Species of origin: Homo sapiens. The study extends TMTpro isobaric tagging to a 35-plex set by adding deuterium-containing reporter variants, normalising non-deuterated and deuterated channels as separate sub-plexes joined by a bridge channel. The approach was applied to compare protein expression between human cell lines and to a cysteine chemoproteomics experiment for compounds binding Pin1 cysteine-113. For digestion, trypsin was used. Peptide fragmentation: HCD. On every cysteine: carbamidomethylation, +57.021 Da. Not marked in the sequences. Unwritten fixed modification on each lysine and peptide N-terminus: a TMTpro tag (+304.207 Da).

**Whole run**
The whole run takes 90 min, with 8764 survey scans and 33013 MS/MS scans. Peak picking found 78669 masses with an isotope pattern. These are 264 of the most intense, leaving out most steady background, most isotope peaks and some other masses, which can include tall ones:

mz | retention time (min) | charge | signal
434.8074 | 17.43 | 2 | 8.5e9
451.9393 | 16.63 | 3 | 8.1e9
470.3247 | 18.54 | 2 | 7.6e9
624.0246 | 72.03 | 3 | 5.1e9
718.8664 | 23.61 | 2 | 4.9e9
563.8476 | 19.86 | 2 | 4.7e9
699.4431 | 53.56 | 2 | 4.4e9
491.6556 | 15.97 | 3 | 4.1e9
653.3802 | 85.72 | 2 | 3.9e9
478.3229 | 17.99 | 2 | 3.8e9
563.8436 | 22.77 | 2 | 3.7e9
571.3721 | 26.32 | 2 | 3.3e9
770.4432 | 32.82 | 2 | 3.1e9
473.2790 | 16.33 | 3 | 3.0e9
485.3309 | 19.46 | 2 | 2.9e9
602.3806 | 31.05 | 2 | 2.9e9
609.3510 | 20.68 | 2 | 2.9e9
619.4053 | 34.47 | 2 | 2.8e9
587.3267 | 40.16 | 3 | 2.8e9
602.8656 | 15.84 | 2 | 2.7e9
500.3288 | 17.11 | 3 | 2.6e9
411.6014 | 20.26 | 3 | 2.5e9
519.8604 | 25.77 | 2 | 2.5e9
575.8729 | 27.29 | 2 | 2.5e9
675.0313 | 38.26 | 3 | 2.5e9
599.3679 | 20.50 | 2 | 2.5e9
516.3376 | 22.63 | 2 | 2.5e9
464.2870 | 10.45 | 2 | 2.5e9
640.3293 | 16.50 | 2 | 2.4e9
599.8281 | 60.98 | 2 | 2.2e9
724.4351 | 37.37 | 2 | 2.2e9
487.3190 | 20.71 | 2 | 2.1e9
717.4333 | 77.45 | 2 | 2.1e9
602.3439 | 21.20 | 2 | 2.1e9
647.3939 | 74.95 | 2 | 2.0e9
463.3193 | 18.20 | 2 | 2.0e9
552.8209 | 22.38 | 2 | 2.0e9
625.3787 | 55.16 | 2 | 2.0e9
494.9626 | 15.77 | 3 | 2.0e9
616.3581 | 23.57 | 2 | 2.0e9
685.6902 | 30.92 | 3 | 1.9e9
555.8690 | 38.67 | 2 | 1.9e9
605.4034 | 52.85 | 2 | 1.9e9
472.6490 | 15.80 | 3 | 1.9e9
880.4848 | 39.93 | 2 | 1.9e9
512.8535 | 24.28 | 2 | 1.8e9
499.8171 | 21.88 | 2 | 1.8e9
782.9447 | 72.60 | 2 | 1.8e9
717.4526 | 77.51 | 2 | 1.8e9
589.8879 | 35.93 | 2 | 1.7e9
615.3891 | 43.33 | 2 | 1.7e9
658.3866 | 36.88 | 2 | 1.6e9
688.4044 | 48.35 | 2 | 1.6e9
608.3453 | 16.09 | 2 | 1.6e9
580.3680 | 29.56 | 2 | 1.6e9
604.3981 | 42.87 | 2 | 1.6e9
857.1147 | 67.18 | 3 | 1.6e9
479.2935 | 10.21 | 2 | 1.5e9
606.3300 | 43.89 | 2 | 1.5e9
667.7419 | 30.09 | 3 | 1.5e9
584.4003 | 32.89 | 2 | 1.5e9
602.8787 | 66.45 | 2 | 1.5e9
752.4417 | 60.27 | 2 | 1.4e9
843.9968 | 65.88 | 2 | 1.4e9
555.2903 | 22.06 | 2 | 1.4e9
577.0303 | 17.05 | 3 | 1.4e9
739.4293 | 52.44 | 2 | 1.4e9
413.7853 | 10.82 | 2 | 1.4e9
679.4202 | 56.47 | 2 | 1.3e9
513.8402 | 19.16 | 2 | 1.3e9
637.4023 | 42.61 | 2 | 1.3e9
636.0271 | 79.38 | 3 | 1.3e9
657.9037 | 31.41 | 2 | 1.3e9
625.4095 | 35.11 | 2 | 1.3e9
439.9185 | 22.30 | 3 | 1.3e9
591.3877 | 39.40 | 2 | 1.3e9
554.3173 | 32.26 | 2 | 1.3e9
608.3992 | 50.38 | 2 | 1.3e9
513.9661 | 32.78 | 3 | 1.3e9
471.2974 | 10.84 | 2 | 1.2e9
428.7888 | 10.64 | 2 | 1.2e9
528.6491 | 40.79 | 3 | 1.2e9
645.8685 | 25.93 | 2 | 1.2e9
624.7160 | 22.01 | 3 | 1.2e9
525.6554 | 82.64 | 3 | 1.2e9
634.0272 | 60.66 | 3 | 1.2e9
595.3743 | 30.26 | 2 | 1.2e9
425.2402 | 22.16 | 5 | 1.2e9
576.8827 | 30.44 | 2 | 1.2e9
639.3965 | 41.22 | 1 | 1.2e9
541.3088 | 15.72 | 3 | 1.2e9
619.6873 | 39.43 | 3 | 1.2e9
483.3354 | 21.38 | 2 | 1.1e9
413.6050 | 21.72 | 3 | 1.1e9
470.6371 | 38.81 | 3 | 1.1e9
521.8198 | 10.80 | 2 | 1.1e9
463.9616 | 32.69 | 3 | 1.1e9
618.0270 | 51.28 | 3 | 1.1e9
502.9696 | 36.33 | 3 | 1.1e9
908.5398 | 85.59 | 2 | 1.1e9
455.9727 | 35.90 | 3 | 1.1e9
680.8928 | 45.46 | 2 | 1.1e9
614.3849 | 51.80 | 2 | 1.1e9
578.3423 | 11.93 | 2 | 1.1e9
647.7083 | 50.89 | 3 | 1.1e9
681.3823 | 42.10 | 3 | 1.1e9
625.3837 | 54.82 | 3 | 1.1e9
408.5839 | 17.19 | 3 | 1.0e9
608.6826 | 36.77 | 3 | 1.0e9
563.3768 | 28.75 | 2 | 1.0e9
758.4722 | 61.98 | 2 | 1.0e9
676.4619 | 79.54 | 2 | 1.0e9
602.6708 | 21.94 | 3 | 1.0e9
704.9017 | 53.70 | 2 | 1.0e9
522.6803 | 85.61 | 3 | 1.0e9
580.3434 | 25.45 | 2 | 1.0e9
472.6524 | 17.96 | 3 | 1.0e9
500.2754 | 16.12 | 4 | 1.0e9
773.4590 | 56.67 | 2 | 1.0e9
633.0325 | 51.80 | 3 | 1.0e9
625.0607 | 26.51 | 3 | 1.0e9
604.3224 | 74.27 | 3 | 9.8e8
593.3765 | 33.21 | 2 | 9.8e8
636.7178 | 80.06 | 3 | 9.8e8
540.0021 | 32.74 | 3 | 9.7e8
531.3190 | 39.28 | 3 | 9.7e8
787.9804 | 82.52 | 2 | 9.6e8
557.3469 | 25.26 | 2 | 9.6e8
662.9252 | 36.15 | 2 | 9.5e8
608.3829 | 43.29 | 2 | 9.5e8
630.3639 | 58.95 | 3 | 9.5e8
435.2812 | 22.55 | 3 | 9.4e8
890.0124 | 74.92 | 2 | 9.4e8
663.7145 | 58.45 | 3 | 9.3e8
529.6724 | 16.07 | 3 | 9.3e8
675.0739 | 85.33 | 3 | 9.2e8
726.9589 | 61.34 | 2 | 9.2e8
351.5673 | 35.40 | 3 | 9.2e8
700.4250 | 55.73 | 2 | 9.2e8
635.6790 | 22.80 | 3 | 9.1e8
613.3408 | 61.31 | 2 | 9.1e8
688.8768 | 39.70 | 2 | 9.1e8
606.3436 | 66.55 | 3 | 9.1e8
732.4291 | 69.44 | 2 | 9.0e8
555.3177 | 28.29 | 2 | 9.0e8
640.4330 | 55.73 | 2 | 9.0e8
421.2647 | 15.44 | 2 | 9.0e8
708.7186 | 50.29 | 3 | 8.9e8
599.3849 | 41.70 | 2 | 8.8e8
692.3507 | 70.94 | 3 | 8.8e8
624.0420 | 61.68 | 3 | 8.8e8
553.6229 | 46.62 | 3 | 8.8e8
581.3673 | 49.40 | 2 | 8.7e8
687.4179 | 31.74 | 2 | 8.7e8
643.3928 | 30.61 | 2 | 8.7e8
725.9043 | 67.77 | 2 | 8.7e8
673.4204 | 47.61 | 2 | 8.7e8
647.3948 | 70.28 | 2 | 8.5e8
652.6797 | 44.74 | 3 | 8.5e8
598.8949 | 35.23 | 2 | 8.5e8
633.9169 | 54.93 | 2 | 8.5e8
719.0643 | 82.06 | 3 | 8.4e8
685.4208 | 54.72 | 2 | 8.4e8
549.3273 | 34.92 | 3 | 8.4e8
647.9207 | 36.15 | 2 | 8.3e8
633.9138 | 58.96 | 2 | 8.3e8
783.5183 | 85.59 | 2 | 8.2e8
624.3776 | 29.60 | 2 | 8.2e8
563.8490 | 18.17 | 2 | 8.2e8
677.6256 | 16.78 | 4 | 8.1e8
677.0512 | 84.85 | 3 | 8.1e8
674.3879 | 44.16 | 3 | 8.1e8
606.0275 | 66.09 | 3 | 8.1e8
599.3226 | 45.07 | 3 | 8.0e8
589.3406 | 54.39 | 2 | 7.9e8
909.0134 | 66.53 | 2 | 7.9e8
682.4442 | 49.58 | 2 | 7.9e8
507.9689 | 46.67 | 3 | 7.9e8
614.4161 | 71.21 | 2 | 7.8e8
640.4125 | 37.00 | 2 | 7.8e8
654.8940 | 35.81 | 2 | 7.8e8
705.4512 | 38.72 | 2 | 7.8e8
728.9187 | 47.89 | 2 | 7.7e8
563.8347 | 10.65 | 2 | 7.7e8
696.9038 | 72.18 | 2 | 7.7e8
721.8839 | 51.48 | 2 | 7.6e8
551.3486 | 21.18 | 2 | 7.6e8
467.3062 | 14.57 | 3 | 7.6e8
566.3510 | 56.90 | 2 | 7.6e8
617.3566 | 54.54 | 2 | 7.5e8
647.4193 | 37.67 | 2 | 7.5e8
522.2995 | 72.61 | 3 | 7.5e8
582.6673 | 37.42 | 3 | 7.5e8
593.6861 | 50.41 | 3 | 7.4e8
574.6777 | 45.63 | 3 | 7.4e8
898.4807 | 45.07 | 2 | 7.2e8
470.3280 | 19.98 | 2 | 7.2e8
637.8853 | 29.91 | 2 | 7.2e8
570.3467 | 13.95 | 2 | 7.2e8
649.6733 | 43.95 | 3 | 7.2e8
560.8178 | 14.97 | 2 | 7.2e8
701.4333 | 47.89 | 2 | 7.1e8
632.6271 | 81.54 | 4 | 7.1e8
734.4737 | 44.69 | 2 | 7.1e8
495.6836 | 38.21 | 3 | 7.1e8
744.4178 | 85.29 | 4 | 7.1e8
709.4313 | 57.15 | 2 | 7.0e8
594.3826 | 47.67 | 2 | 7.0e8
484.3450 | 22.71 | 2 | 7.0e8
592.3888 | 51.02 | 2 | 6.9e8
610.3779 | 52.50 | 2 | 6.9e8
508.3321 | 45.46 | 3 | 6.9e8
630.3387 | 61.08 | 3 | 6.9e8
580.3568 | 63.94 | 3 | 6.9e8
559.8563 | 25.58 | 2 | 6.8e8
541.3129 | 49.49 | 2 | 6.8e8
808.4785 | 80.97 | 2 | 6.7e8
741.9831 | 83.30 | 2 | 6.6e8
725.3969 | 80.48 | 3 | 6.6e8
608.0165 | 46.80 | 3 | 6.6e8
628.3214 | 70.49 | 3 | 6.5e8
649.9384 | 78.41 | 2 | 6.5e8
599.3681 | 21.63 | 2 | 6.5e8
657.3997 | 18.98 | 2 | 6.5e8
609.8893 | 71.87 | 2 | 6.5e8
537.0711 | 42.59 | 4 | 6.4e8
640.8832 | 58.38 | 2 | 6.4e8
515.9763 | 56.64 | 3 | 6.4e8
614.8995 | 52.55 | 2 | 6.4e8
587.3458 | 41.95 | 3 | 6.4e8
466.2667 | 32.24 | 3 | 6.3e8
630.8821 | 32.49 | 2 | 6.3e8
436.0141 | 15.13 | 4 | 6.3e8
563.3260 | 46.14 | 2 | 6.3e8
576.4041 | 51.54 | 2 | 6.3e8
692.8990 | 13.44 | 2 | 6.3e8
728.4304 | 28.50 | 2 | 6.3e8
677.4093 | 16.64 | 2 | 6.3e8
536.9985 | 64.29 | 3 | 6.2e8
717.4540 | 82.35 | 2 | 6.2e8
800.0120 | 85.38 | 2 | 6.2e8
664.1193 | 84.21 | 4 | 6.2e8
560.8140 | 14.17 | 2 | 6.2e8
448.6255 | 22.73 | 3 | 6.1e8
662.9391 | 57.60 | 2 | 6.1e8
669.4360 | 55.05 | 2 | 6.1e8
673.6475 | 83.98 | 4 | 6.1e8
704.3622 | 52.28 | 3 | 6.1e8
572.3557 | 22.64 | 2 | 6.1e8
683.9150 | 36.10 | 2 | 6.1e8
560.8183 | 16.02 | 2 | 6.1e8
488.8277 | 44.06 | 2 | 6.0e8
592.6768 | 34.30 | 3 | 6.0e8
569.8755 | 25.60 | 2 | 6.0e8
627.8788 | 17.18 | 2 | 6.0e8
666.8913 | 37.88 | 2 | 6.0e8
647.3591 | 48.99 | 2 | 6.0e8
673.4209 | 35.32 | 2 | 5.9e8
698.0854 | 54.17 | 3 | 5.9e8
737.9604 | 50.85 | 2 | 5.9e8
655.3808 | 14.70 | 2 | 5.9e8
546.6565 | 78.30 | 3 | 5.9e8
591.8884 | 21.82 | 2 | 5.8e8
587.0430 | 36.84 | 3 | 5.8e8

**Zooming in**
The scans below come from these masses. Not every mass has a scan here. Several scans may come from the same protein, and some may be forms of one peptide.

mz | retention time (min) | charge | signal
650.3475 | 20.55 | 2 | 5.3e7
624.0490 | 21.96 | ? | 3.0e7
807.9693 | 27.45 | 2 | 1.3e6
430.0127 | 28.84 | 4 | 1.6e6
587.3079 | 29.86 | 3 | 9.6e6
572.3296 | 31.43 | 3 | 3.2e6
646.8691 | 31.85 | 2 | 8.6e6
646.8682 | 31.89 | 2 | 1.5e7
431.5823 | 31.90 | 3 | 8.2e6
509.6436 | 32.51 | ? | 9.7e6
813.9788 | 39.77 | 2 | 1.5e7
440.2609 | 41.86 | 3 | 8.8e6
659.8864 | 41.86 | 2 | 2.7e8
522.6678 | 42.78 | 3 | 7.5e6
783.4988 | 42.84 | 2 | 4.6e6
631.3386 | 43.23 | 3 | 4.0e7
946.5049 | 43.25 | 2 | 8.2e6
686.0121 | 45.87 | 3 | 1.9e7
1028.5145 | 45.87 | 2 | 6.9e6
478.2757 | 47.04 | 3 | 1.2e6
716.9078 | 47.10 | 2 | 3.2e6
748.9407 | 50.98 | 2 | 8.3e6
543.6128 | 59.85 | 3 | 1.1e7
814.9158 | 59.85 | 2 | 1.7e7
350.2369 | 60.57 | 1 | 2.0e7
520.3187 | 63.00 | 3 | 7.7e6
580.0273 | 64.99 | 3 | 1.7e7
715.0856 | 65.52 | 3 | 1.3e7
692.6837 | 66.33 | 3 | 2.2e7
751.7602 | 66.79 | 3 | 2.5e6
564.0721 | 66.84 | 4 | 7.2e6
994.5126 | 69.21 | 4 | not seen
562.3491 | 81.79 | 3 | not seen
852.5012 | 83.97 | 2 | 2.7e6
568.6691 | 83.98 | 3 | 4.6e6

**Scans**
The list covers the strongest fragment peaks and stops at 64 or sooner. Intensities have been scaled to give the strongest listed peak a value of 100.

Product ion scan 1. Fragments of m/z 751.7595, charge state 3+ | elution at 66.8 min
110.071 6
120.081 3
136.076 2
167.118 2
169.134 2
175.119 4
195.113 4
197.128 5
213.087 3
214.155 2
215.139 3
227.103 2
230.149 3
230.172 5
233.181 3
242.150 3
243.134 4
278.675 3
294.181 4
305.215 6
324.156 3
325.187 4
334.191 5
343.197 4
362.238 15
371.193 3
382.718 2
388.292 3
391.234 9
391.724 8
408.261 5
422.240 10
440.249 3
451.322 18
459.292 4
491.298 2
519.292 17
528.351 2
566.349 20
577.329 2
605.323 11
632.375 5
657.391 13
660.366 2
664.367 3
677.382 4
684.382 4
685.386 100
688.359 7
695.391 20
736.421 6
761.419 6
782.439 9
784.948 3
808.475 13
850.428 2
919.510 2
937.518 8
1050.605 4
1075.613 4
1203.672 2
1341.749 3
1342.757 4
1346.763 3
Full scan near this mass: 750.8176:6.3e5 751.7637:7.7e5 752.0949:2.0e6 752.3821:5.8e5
Fragment ions:
int. PP-CO	167.118
int. PV-CO	169.134
int. PP	195.113
int. PV	197.128
int. QL-CO	214.155
int. LE-CO	215.139
int. PE	227.103
int. QL	242.150
int. LE	243.134
int. PPV	294.181
intact tag	305.215
int. PPE	324.156
int. PVQ	325.187
b1	362.238
int. QLE	371.193
int. PPPV	391.234
int. PPVQ	422.240
y1	451.322
b2	459.292
int. PPPVQ	519.292
a3	528.351
y2	566.349
int. PPPVQL	632.375
a4	657.391
int. PPVQLE	664.367
y3-H2O	677.382
b4	685.386
y3	695.391
y10++	736.421
b5	782.439
y11++	784.948
y4	808.475
y5-H2O	919.510
y5	937.518
y6	1050.605
b8	1075.613
b9	1203.672
Matches:
#1 GPPEPPPVQLELEDK - 0.99
Source protein: Probable ATP-dependent RNA helicase DHX37 (DHX37, Q8IY37)

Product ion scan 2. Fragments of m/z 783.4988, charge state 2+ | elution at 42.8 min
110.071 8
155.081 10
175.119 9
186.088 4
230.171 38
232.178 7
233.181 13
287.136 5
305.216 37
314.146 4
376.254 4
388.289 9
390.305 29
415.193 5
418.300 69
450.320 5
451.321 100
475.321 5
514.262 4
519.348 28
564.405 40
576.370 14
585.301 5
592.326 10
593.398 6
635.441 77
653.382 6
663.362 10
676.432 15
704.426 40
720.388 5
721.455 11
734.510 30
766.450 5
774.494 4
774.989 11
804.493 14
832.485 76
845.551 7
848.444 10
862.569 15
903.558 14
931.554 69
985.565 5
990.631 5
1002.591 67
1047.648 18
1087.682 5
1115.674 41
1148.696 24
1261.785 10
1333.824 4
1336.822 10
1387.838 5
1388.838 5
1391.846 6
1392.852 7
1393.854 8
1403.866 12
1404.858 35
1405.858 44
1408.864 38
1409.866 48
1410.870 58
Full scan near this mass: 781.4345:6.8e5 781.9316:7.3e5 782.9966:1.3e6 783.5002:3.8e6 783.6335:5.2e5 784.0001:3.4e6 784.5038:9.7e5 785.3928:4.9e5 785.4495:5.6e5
Fragment ions:
int. GQ	186.088
int. TGQ	287.136
intact tag	305.216
int. GQQ	314.146
a1	390.305
int. TGQQ	415.193
b1	418.300
y1	451.321
b2	519.348
y2	564.405
b3	576.370
y3	635.441
a4	676.432
b4	704.426
y4	734.510
precursor-H2O++	774.494
precursor-NH3++	774.989
a5	804.493
b5	832.485
y5	862.569
a6	903.558
b6	931.554
b7-NH3	985.565
y6	990.631
b7	1002.591
y7	1047.648
a8	1087.682
b8	1115.674
y8	1148.696
Matches:
#1 LTGQQVAIK - 0.99
Source protein: Mitogen-activated protein kinase 7 (MAPK7, Q13164)

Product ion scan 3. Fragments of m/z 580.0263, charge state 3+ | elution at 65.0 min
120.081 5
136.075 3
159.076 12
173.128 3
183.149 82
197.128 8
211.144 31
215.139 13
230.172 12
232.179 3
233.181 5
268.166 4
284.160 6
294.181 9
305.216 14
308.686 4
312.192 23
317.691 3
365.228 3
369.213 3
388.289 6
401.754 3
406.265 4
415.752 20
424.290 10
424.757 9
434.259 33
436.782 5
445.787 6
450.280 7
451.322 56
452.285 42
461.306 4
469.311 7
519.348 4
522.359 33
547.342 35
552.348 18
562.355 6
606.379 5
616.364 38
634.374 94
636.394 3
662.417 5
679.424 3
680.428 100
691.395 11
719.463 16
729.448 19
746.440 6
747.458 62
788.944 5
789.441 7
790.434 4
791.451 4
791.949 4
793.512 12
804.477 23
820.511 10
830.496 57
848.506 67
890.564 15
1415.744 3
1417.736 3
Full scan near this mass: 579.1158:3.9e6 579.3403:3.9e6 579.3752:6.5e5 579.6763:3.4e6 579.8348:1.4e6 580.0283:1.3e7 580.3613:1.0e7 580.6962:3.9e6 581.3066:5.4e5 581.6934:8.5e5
Fragment ions:
int. TG	159.076
int. PI-CO	183.149
int. LT-H2O	197.128
int. PI	211.144
int. LT	215.139
int. LTP-H2O	294.181
intact tag	305.216
int. LTP	312.192
int. PITG	369.213
a1	406.265
b1	434.259
y6-H2O++	436.782
y6++	445.787
y1	451.322
a2	519.348
y2	522.359
b2	547.342
y3-NH3	562.355
a3	606.379
b3-H2O	616.364
b3	634.374
y4-H2O	662.417
y4	680.428
a4	719.463
b4-H2O	729.448
b4	747.458
y5	793.512
a5	820.511
b5-H2O	830.496
b5	848.506
y6	890.564
Matches:
#1 ELSLTPITGAK - 0.99
Source protein: Protein Wiz (WIZ, O95785)

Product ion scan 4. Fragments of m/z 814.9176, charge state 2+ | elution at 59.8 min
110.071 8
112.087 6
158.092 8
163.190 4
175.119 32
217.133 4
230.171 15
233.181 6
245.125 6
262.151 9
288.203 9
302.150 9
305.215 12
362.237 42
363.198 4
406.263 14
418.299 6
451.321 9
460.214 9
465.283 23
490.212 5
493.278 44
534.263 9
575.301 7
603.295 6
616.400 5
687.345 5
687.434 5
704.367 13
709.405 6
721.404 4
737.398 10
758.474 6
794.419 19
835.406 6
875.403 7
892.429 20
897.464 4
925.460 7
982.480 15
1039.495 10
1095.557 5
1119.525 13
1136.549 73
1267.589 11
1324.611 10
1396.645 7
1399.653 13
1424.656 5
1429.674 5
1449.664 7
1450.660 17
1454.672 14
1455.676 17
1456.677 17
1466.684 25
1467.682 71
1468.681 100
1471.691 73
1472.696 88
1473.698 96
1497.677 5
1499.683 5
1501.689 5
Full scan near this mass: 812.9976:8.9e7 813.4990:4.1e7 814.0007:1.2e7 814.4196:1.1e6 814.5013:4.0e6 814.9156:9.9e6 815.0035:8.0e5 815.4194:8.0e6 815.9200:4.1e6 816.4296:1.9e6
Fragment ions:
immonium R-NH3	112.087
y1-NH3	158.092
y1	175.119
y2-NH3	245.125
y2	262.151
int. PFG	302.150
intact tag	305.215
b1	362.237
y3	363.198
y4-NH3	460.214
a2	465.283
int. PFGMG	490.212
b2	493.278
y5	534.263
int. PFGMGL	603.295
y7-NH3	687.345
y7	704.367
a4	709.405
b4	737.398
b5	794.419
y8	835.406
y9-NH3	875.403
y9	892.429
a6	897.464
b6	925.460
b7	982.480
y10	1039.495
b8	1095.557
y11-NH3	1119.525
y11	1136.549
y12	1267.589
Matches:
#1 GMPFGMGLGNTSR - 0.99
Source protein: Trinucleotide repeat-containing gene 6B protein (TNRC6B, Q9UPQ9)

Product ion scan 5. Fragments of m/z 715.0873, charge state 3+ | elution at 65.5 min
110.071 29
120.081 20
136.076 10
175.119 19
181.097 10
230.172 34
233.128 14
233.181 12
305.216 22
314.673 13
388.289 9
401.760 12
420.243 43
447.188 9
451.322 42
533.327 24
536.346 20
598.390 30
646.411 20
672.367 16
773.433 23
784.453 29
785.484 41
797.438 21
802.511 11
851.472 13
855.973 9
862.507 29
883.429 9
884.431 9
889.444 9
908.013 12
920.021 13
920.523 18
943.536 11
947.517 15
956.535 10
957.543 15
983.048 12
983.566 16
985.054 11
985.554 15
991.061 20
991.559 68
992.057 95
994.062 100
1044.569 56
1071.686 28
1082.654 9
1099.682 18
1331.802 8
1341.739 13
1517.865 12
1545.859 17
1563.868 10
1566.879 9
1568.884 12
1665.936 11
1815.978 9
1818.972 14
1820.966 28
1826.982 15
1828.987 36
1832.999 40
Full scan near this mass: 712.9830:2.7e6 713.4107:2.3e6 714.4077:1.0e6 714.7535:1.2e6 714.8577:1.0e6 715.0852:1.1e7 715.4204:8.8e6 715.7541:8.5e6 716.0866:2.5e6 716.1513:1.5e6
Fragment ions:
immonium F	120.081
immonium Y	136.076
intact tag	305.216
b4++	401.760
b1	420.243
int. PYGE	447.188
y1	451.322
b2	533.327
y2	598.390
b3	646.411
b11++	773.433
y4	784.453
b4-NH3	785.484
b4	802.511
y12++	862.507
y5	947.517
y6	1044.569
a7	1071.686
b7-NH3	1082.654
b7	1099.682
y9	1341.739
a11	1517.865
b11	1545.859
Matches:
#1 DILRPTVPYGEFK - 0.99
Source protein: Mitogen-activated protein kinase 7 (MAPK7, Q13164)

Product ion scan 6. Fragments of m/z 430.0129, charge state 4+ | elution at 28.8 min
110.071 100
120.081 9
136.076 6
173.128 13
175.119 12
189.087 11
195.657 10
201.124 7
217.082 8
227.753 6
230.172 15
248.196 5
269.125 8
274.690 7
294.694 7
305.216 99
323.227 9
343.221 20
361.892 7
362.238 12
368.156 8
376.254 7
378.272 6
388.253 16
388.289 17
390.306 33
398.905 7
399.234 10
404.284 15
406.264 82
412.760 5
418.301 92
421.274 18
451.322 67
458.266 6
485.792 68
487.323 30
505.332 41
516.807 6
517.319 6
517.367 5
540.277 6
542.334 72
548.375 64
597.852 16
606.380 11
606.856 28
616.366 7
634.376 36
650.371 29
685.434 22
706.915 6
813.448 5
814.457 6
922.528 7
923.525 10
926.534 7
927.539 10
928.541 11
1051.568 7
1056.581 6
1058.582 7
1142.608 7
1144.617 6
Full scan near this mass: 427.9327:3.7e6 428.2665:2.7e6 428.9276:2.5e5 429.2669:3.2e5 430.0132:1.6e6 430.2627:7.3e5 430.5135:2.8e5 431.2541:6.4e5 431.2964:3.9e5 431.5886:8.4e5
Fragment ions:
immonium H	110.071
int. SE-CO	189.087
int. SE	217.082
y2++	294.694
intact tag	305.216
y3++	343.221
y6+++	361.892
a1	390.306
int. LER	399.234
y4-NH3++	412.760
b1	418.301
y4++	421.274
y1	451.322
y5++	485.792
b2-H2O	487.323
b2	505.332
b6++	516.807
y6++	542.334
y7-H2O++	597.852
a3	606.380
y7++	606.856
b3-H2O	616.366
b3	634.376
y8++	650.371
y3	685.434
Matches:
#1 LSELERPHK - 0.99
Source protein: Elongin-A (ELOA, Q14241)

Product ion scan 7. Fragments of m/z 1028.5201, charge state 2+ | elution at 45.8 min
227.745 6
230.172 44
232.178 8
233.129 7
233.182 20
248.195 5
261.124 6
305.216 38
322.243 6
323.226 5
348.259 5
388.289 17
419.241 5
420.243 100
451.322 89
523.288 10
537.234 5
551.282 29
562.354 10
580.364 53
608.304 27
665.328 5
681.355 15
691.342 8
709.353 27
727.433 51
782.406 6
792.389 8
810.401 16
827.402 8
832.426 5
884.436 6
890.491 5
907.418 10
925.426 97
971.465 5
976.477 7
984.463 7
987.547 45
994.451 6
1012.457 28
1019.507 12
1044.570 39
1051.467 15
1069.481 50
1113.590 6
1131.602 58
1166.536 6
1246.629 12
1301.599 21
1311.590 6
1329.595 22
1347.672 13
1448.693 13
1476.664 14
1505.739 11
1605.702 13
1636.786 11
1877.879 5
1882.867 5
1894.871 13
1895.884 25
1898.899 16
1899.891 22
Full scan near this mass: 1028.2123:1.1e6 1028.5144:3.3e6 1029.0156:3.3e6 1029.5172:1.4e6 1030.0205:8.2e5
Fragment ions:
int. PY-CO	233.129
int. PY	261.124
intact tag	305.216
b1	420.243
y1	451.322
a2	523.288
int. PYFE	537.234
b2	551.282
y2-H2O	562.354
y2	580.364
b3	608.304
a4	681.355
b4-H2O	691.342
b4	709.353
y3	727.433
a5	782.406
b5-H2O	792.389
b5	810.401
y4	890.491
b6-H2O	907.418
b6	925.426
a7	984.463
y5	987.547
b7-H2O	994.451
b7	1012.457
precursor-H2O++	1019.507
y6	1044.570
b8-H2O	1051.467
b8	1069.481
y7-H2O	1113.590
y7	1131.602
b9	1166.536
y8	1246.629
a10	1301.599
b10-H2O	1311.590
b10	1329.595
y9	1347.672
b11	1476.664
y11	1505.739
b12	1605.702
y12	1636.786
Matches:
#1 DMGTTDSGPYFEK - 0.99
Source protein: Trinucleotide repeat-containing gene 6B protein (TNRC6B, Q9UPQ9)

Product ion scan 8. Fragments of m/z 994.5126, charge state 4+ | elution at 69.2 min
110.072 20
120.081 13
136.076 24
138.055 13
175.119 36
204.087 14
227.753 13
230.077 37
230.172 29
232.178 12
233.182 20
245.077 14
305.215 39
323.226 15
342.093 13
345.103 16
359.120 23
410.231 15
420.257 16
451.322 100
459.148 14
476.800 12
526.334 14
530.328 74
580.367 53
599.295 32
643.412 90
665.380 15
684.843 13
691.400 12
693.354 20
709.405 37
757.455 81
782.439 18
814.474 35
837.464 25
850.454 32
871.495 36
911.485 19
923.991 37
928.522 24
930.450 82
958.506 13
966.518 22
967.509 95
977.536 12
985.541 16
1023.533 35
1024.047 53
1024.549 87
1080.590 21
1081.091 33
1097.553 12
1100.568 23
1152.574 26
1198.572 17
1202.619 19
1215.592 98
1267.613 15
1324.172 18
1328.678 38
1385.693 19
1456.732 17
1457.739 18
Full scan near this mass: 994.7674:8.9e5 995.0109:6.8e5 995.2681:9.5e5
Fragment ions: no assignments
Matches: none found

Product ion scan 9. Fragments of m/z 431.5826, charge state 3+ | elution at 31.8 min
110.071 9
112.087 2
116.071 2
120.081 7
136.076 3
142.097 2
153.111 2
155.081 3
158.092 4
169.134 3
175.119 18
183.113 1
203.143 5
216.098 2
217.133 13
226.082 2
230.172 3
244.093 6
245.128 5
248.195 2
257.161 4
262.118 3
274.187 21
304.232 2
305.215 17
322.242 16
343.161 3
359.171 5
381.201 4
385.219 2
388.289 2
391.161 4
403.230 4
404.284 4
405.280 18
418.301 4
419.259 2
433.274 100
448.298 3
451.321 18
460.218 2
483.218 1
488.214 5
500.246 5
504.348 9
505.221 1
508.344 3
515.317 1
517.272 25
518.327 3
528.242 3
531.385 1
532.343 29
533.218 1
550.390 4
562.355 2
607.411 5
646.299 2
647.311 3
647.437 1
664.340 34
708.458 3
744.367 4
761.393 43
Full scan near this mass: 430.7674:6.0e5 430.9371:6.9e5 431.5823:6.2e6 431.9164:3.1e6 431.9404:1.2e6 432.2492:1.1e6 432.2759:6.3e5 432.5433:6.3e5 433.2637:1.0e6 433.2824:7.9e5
Fragment ions:
immonium R-NH3	112.087
immonium F	120.081
y1-NH3	158.092
y1	175.119
int. NE-CO	216.098
int. PF-CO	217.133
int. NE-H2O	226.082
int. NE	244.093
int. PF	245.128
y2-NH3	257.161
int. FN	262.118
y2	274.187
intact tag	305.215
int. NEV	343.161
int. PFN	359.171
y6++	381.201
y3-H2O	385.219
int. FNE	391.161
y3	403.230
a1	405.280
b1	433.274
int. PFNE	488.214
y4-NH3	500.246
a2	504.348
b2-NH3	515.317
y4	517.272
b2	532.343
y5-NH3	647.311
y5	664.340
y6-NH3	744.367
y6	761.393
Matches:
#1 QVPFNEVR - 0.99
Source protein: RNA-binding protein FXR1 (FXR1, P51114)

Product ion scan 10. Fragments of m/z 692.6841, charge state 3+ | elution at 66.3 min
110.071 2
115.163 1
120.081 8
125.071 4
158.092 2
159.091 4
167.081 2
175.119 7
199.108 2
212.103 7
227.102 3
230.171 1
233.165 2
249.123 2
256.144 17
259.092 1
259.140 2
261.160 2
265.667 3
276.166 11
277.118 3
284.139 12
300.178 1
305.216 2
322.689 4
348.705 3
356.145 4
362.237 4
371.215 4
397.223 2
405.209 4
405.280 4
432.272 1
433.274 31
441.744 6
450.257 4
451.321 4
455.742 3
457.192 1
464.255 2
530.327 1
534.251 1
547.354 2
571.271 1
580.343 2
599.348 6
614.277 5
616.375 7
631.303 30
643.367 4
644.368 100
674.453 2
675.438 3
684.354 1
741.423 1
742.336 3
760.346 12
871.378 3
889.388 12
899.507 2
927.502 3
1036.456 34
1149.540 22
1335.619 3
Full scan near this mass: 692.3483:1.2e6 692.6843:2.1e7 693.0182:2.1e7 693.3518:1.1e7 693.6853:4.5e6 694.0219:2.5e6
Fragment ions:
immonium F	120.081
y1-NH3	158.092
immonium W	159.091
y1	175.119
int. EP-CO	199.108
int. PN	212.103
int. EP	227.102
int. LF-CO	233.165
int. FE-CO	249.123
int. PW-CO	256.144
int. EE	259.092
y2-NH3	259.140
int. LF	261.160
y2	276.166
int. FE	277.118
int. PW	284.139
intact tag	305.216
int. EEP	356.145
b1	362.237
int. PWL	397.223
y3	405.209
a2	405.280
b2	433.274
int. PEET	457.192
b3	530.327
y4	534.251
y5-NH3	614.277
a4	616.375
y5	631.303
b4	644.368
b5	741.423
y6-H2O	742.336
y6	760.346
y7-H2O	871.378
y7	889.388
a6	899.507
b6	927.502
y8	1036.456
y9	1149.540
y10	1335.619
Matches:
#1 GAPNPWLFEEPEETR - 0.99
Source protein: Syntaxin-8 (STX8, Q9UNK0)

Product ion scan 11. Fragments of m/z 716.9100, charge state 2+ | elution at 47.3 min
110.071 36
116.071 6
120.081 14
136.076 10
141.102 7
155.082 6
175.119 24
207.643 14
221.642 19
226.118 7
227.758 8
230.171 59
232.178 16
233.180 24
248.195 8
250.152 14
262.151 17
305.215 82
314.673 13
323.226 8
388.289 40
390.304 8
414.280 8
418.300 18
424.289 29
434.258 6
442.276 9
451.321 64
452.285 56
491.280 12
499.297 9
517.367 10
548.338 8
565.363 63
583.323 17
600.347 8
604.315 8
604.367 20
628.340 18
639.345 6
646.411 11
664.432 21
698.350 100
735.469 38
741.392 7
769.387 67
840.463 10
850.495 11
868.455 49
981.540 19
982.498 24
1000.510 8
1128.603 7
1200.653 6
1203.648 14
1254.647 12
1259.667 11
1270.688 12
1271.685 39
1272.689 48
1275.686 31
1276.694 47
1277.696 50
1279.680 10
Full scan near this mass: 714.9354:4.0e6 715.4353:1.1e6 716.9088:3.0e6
Fragment ions:
immonium F	120.081
intact tag	305.215
a1	424.289
y1	451.321
b1	452.285
y2-NH3	548.338
y2	565.363
b2	583.323
y3	664.432
b3	698.350
y4	735.469
a4	741.392
b4	769.387
a5	840.463
y5	850.495
b5	868.455
y6	981.540
b6	982.498
Matches:
#1 FMDAVNK - 0.99
Source protein: Histone-lysine N-methyltransferase SETDB1 (SETDB1, Q15047)

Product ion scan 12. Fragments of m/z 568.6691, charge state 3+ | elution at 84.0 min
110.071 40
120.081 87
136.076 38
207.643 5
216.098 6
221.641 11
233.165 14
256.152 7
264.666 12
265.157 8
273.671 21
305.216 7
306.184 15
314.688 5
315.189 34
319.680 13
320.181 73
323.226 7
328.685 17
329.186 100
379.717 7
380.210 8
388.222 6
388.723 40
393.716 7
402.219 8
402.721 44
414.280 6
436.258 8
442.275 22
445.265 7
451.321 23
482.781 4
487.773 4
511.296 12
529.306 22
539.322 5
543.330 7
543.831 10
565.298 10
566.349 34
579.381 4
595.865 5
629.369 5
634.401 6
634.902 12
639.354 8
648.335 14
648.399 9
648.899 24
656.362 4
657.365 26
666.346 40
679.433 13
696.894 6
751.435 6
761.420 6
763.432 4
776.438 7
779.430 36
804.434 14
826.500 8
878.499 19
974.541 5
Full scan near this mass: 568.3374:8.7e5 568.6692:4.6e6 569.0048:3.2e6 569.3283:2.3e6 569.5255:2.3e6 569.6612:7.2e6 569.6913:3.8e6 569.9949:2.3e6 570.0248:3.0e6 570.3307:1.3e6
Fragment ions:
immonium F	120.081
intact tag	305.216
b1	436.258
y1	451.321
b2	565.298
y2	566.349
b3-H2O	648.335
b3	666.346
y3	679.433
a4	751.435
b4-H2O	761.420
b4	779.430
y4	826.500
b5	878.499
Matches:
#1 METIVFLDK - 0.99
Source protein: Protein-L-isoaspartate O-methyltransferase domain-containing protein 2 (PCMTD2, Q9NV79)

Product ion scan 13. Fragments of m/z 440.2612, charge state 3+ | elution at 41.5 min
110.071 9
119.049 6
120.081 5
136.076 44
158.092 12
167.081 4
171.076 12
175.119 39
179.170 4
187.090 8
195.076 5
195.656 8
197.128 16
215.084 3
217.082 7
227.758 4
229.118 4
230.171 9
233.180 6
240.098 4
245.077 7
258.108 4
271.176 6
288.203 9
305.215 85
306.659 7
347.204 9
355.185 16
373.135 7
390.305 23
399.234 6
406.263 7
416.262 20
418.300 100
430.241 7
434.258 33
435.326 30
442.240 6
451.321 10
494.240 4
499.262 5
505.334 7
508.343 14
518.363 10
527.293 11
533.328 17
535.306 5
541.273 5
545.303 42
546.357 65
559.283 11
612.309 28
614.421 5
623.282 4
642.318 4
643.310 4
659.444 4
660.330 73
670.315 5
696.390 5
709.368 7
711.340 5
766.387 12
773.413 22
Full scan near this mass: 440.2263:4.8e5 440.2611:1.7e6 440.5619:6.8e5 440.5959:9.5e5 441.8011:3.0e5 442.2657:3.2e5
Fragment ions:
y1-NH3	158.092
y1	175.119
int. DE-CO	217.082
int. ID	229.118
int. EQ-H2O	240.098
int. DE	245.077
int. EQ	258.108
y2-NH3	271.176
y2	288.203
intact tag	305.215
int. DEQ	373.135
a1	390.305
y3-NH3	399.234
y3	416.262
b1	418.300
precursor-H2O+++	434.258
y7-H2O++	442.240
a2	518.363
y4-H2O	527.293
y4	545.303
b2	546.357
y5-H2O	642.318
y5-NH3	643.310
b3	659.444
y5	660.330
y6	773.413
Matches:
#1 LQIDEQLR - 0.99
Source protein: RNA-binding protein FXR1 (FXR1, P51114) (or a close relative)

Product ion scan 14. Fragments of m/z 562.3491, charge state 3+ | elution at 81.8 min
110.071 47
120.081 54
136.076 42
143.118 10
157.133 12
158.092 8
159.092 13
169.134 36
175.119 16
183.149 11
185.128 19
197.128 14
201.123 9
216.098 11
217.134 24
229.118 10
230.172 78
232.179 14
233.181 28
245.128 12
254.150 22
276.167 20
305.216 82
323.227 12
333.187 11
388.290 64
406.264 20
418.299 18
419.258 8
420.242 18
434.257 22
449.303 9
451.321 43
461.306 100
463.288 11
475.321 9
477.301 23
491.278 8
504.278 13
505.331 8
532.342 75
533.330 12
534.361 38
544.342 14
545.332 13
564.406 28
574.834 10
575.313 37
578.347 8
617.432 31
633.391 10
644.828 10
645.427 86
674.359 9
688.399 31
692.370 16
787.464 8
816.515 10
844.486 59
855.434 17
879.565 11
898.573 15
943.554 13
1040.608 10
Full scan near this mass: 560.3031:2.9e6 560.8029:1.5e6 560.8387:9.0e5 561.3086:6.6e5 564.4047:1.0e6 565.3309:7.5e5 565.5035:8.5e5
Fragment ions:
y1-NH3	158.092
y1	175.119
int. PVG	254.150
y2	276.167
intact tag	305.216
b1	418.299
b2	475.321
y4	504.278
b3	532.342
y5	575.313
a4	617.432
b4	645.427
y6	688.399
y7	787.464
y8	844.486
b7	898.573
y9	943.554
y10	1040.608
Matches:
#1 LGGIPVGVIAVETR - 0.99
Source protein: Acetyl-CoA carboxylase 2 (ACACB, O00763)

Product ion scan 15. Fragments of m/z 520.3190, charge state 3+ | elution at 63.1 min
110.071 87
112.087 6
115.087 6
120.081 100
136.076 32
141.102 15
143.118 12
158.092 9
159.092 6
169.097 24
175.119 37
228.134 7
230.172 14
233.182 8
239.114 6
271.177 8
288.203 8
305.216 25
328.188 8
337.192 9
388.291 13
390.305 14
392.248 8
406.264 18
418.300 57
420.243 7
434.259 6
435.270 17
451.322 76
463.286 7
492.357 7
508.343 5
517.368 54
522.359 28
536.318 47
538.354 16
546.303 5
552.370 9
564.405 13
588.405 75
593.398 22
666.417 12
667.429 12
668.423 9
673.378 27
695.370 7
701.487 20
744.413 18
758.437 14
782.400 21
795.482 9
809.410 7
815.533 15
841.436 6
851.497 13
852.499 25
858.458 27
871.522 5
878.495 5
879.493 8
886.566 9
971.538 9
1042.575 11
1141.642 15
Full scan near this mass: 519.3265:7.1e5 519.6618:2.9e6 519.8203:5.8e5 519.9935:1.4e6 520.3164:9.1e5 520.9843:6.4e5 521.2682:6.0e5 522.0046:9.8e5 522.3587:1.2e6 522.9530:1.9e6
Fragment ions:
immonium H	110.071
immonium R-NH3	112.087
immonium F	120.081
y1-NH3	158.092
y1	175.119
int. LN	228.134
int. HT	239.114
y2-NH3	271.177
y2	288.203
intact tag	305.216
y5-H2O++	328.188
y5++	337.192
a1	390.305
b1	418.300
y3	435.270
b2	517.368
y4	536.318
b3	588.405
y5	673.378
b4	701.487
y6	744.413
b5	815.533
y7-NH3	841.436
y7	858.458
b6	886.566
y8	971.538
y9	1042.575
y10	1141.642
Matches:
#1 IVALNAHTFLR - 0.99
Source protein: rRNA 2'-O-methyltransferase fibrillarin (FBL, P22087) (or a close relative)

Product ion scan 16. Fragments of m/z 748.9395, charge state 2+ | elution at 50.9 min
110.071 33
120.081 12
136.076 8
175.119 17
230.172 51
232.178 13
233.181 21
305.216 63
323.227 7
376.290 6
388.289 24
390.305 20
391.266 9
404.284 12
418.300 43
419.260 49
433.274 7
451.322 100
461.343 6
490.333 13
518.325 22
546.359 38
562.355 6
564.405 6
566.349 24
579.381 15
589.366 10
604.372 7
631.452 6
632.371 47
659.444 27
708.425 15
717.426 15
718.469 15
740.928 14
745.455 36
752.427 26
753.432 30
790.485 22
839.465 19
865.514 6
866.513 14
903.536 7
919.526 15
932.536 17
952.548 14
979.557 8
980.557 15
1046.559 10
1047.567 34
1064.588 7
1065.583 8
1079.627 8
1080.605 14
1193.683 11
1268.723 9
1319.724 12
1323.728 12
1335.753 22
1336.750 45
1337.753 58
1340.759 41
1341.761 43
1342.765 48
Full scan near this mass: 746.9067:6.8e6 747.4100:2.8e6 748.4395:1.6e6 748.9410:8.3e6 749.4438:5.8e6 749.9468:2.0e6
Fragment ions:
intact tag	305.216
a1	391.266
b1	419.260
y1	451.322
a2	490.333
b2	518.325
y2	566.349
a3	604.372
b3	632.371
b4	745.455
y3	752.427
y4	865.514
y5	979.557
b6	1046.559
Matches:
#1 NVNLWDK - 0.99
Source protein: Trinucleotide repeat-containing gene 6B protein (TNRC6B, Q9UPQ9)

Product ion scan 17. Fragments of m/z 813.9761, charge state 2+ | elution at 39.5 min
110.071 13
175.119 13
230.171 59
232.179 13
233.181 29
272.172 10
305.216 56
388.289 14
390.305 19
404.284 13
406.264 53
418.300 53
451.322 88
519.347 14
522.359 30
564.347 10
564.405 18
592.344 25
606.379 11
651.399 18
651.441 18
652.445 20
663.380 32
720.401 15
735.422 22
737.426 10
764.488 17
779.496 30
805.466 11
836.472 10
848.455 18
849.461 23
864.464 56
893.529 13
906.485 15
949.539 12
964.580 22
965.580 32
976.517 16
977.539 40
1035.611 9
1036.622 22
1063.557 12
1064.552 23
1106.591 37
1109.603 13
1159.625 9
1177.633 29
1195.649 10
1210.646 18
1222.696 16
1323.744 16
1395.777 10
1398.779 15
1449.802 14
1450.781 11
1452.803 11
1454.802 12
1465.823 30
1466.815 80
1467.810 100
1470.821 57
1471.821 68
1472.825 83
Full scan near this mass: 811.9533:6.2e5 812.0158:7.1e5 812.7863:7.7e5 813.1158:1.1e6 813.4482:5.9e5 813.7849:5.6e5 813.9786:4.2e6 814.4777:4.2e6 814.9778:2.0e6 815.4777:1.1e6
Fragment ions:
intact tag	305.216
b1	406.264
y1	451.322
a2	564.347
y2	564.405
b2	592.344
y3	651.441
b3	663.380
b4	720.401
y5	779.496
precursor-NH3++	805.466
b5	848.455
y7	964.580
b7	976.517
y8	1035.611
b8	1063.557
b9-NH3	1159.625
Matches:
#1 TWAGQGASLK - 0.99
Source protein: Probable ATP-dependent RNA helicase DHX37 (DHX37, Q8IY37)

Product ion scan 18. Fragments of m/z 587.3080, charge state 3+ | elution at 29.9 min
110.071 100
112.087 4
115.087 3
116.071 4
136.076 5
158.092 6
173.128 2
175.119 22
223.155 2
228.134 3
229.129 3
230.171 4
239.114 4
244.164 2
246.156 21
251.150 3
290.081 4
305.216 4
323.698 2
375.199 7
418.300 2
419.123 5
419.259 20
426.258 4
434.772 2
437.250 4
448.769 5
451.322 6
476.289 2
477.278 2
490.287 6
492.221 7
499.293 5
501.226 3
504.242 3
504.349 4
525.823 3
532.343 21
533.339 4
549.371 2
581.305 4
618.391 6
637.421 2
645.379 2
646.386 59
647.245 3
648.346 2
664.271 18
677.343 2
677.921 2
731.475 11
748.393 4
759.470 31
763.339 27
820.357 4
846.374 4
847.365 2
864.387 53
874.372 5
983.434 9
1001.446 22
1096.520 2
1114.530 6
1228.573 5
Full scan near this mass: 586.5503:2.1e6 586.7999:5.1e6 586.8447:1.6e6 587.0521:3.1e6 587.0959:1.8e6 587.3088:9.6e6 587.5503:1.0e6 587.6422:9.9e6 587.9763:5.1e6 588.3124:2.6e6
Fragment ions:
immonium H	110.071
immonium R-NH3	112.087
y1-NH3	158.092
y1	175.119
int. LH-CO	223.155
int. LN	228.134
y2-NH3	229.129
int. HT	239.114
y2	246.156
int. LH	251.150
int. CE	290.081
intact tag	305.216
y3	375.199
int. CEE	419.123
b1	419.259
b5++	448.769
b6-H2O++	490.287
y8-H2O++	492.221
b6++	499.293
y8++	501.226
y4	504.242
a2	504.349
b2	532.343
precursor-H2O+++	581.305
a3	618.391
b3	646.386
y5-NH3	647.245
y5	664.271
a4	731.475
b4	759.470
y6	763.339
y7-H2O	846.374
y7-NH3	847.365
y7	864.387
y8-H2O	983.434
y8	1001.446
y9-H2O	1096.520
y9	1114.530
y10	1228.573
Matches:
#1 NLNLHTVCEEAR - 0.99
Source protein: Lipoyl synthase, mitochondrial (LIAS, O43766)

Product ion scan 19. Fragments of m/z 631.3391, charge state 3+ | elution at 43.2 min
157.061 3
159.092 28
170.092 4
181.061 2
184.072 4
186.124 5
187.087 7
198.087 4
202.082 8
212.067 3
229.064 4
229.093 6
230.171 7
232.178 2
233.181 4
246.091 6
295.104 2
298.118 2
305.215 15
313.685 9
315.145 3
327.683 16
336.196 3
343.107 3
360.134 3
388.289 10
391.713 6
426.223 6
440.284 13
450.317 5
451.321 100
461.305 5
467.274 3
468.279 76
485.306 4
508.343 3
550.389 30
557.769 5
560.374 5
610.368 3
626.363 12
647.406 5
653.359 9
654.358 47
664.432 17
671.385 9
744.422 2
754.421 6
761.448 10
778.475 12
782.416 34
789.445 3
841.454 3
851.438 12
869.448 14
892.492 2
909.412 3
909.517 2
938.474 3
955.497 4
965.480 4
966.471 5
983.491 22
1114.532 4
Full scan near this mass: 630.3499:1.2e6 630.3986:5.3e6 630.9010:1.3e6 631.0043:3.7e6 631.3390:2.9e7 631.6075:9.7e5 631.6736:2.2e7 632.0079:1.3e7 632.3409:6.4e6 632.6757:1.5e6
Fragment ions:
immonium W	159.092
int. SN-H2O	184.072
int. SN	202.082
int. NN	229.093
int. NM	246.091
intact tag	305.215
int. WQ	315.145
int. NMN	360.134
a1	440.284
y1	451.321
b1	468.279
y2	550.389
a2	626.363
y3-NH3	647.406
b2	654.358
y3	664.432
a3	754.421
y4-NH3	761.448
y4	778.475
b3	782.416
a4	841.454
b4-H2O	851.438
b4	869.448
y5-NH3	892.492
y5	909.517
a5	955.497
b5-H2O	965.480
b5-NH3	966.471
b5	983.491
b6	1114.532
Matches:
#1 YWQSNMNNVK - 0.99
Source protein: pre-mRNA 3' end processing protein WDR33 (WDR33, Q9C0J8)

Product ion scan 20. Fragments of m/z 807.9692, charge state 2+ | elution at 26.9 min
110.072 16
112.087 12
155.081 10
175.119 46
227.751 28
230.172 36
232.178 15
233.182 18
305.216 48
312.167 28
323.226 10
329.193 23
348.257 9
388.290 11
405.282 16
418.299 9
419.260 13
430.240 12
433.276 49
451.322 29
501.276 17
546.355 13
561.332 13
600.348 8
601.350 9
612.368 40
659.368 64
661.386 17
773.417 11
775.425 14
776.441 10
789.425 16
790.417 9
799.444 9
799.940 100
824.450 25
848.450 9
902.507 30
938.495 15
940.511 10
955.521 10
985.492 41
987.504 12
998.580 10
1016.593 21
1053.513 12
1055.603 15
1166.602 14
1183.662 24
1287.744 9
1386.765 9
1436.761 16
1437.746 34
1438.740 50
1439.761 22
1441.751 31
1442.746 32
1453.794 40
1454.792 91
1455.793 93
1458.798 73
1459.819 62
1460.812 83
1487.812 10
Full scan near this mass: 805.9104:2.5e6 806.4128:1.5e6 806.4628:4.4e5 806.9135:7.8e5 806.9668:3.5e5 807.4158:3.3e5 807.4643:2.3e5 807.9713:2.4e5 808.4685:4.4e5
Fragment ions:
immonium R-NH3	112.087
y1	175.119
intact tag	305.216
y3-NH3	312.167
y3	329.193
a1	405.282
y4	430.240
b1	433.276
y5	501.276
b2	561.332
y6	600.348
b5	789.425
precursor-NH3++	799.444
b6	902.507
Matches:
#1 QQGGNIIVATPGR - 0.99
Source protein: ATP-dependent RNA helicase DDX55 (DDX55, Q8NHQ9)

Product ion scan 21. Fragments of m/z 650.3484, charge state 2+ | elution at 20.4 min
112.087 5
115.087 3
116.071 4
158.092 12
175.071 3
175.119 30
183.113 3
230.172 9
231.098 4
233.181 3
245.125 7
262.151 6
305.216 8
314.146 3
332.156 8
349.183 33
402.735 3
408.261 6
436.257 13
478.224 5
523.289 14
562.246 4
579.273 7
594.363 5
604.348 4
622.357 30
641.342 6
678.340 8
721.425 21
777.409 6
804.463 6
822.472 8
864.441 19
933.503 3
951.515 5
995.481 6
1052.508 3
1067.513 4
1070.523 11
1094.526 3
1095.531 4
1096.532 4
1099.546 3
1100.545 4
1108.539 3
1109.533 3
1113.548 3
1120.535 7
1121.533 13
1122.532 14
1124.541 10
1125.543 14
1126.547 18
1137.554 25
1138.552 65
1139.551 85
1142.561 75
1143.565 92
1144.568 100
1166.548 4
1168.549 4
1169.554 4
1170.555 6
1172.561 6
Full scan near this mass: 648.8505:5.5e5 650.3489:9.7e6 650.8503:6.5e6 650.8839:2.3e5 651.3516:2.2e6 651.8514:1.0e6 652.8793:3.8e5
Fragment ions:
immonium R-NH3	112.087
y1-NH3	158.092
y1	175.119
y2-NH3	245.125
y2	262.151
intact tag	305.216
y3-NH3	332.156
y3	349.183
a1	408.261
b1	436.257
y4	478.224
b2	523.289
y5-NH3	562.246
y5	579.273
a3	594.363
b3-H2O	604.348
b3	622.357
precursor-H2O++	641.342
y6	678.340
b4	721.425
y7	777.409
b5-H2O	804.463
b5	822.472
y8	864.441
b6-H2O	933.503
b6	951.515
Matches:
#1 MSVVTESSR - 0.99
Source protein: Histone-lysine N-methyltransferase SETDB1 (SETDB1, Q15047)

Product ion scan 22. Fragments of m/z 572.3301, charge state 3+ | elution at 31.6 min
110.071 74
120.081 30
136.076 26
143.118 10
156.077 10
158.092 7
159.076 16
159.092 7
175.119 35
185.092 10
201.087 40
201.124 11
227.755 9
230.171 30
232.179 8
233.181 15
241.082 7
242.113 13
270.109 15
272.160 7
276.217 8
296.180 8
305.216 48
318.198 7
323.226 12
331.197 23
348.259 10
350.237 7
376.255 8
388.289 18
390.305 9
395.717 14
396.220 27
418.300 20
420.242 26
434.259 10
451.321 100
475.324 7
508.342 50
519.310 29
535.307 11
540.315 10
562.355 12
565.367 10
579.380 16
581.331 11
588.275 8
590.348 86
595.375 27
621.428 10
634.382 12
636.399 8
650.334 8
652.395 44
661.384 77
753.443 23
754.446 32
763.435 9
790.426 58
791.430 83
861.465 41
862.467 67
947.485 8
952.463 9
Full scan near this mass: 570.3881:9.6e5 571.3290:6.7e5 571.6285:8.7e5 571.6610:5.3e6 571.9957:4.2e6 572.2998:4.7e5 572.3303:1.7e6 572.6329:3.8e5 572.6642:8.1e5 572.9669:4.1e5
Fragment ions:
int. AVT	272.160
intact tag	305.216
b1	420.242
y1	451.321
y2	508.342
b2	519.310
a3	562.355
b3	590.348
y3	595.375
y4-H2O	634.382
y4	652.395
b4	661.384
y5	753.443
y5 isotope	754.446
b5	790.426
b5 isotope	791.430
b6	861.465
b6 isotope	862.467
Matches:
#1 DVAAEAVTGSGK isolated at M+2 - 0.99
Source protein: ATP-dependent RNA helicase DDX55 (DDX55, Q8NHQ9)

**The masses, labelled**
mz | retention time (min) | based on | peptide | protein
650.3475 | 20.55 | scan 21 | MSVVTESSR | SETDB1
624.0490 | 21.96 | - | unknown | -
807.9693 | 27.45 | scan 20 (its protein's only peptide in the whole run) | QQGGNIIVATPGR | DDX55 (rests on one peptide)
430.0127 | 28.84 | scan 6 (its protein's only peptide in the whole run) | LSELERPHK | ELOA (rests on one peptide)
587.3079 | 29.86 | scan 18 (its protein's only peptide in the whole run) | NLNLHTVCEEAR | LIAS (rests on one peptide)
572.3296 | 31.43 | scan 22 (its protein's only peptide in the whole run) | DVAAEAVTGSGK isolated at M+2 | DDX55 (rests on one peptide)
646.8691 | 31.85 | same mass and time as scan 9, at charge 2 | QVPFNEVR | FXR1
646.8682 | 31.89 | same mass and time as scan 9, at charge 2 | QVPFNEVR | FXR1
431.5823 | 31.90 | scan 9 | QVPFNEVR | FXR1
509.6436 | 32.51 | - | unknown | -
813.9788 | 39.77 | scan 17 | TWAGQGASLK | DHX37
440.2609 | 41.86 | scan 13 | LQIDEQLR | FXR1 (or a close relative)
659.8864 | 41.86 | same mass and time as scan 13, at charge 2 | LQIDEQLR | FXR1 (or a close relative)
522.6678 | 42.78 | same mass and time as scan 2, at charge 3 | LTGQQVAIK | MAPK7
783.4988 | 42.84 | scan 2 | LTGQQVAIK | MAPK7
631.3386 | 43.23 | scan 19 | YWQSNMNNVK | WDR33
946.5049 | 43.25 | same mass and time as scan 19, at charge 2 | YWQSNMNNVK | WDR33
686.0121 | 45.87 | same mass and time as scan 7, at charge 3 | DMGTTDSGPYFEK | TNRC6B
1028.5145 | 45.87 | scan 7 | DMGTTDSGPYFEK | TNRC6B
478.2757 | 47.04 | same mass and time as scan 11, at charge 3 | FMDAVNK | SETDB1
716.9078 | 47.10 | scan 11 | FMDAVNK | SETDB1
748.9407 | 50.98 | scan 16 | NVNLWDK | TNRC6B
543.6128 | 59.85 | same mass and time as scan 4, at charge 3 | GMPFGMGLGNTSR | TNRC6B
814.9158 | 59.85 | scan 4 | GMPFGMGLGNTSR | TNRC6B
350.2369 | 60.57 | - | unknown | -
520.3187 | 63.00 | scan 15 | IVALNAHTFLR | FBL (or a close relative)
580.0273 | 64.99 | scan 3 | ELSLTPITGAK | WIZ
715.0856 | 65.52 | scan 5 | DILRPTVPYGEFK | MAPK7
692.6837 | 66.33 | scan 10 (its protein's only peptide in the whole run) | GAPNPWLFEEPEETR | STX8 (rests on one peptide)
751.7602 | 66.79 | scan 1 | GPPEPPPVQLELEDK | DHX37
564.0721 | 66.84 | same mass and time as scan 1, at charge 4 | GPPEPPPVQLELEDK | DHX37
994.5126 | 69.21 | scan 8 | unknown | -
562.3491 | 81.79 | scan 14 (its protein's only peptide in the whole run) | LGGIPVGVIAVETR | ACACB (rests on one peptide)
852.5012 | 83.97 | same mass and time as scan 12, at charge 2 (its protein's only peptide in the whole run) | METIVFLDK | PCMTD2 (rests on one peptide)
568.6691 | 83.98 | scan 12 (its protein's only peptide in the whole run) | METIVFLDK | PCMTD2 (rests on one peptide)

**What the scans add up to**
- Scans 1 and 17: 2 peptides of Probable ATP-dependent RNA helicase DHX37 (DHX37, Q8IY37). These scans cover residues 23-37 and 842-851 of its 1157 residues.
- Scans 2 and 5: 2 peptides of Mitogen-activated protein kinase 7 (MAPK7, Q13164). These scans cover residues 76-84 and 119-131 of its 816 residues.
- Scans 4, 7 and 16: 3 peptides of Trinucleotide repeat-containing gene 6B protein (TNRC6B, Q9UPQ9). These scans cover residues 393-405, 906-912 and 1125-1137 of its 1833 residues.
- Scans 9 and 13: 2 peptides of RNA-binding protein FXR1 (FXR1, P51114). These scans cover residues 41-48 and 369-376 of its 621 residues. 1 of the peptides could also come from a close relative.
- Scans 11 and 21: 2 peptides of Histone-lysine N-methyltransferase SETDB1 (SETDB1, Q15047). These scans cover residues 167-173 and 1051-1059 of its 1291 residues.
- Scans 20 and 22: 2 peptides of ATP-dependent RNA helicase DDX55 (DDX55, Q8NHQ9). These scans cover residues 48-59 and 132-144 of its 600 residues.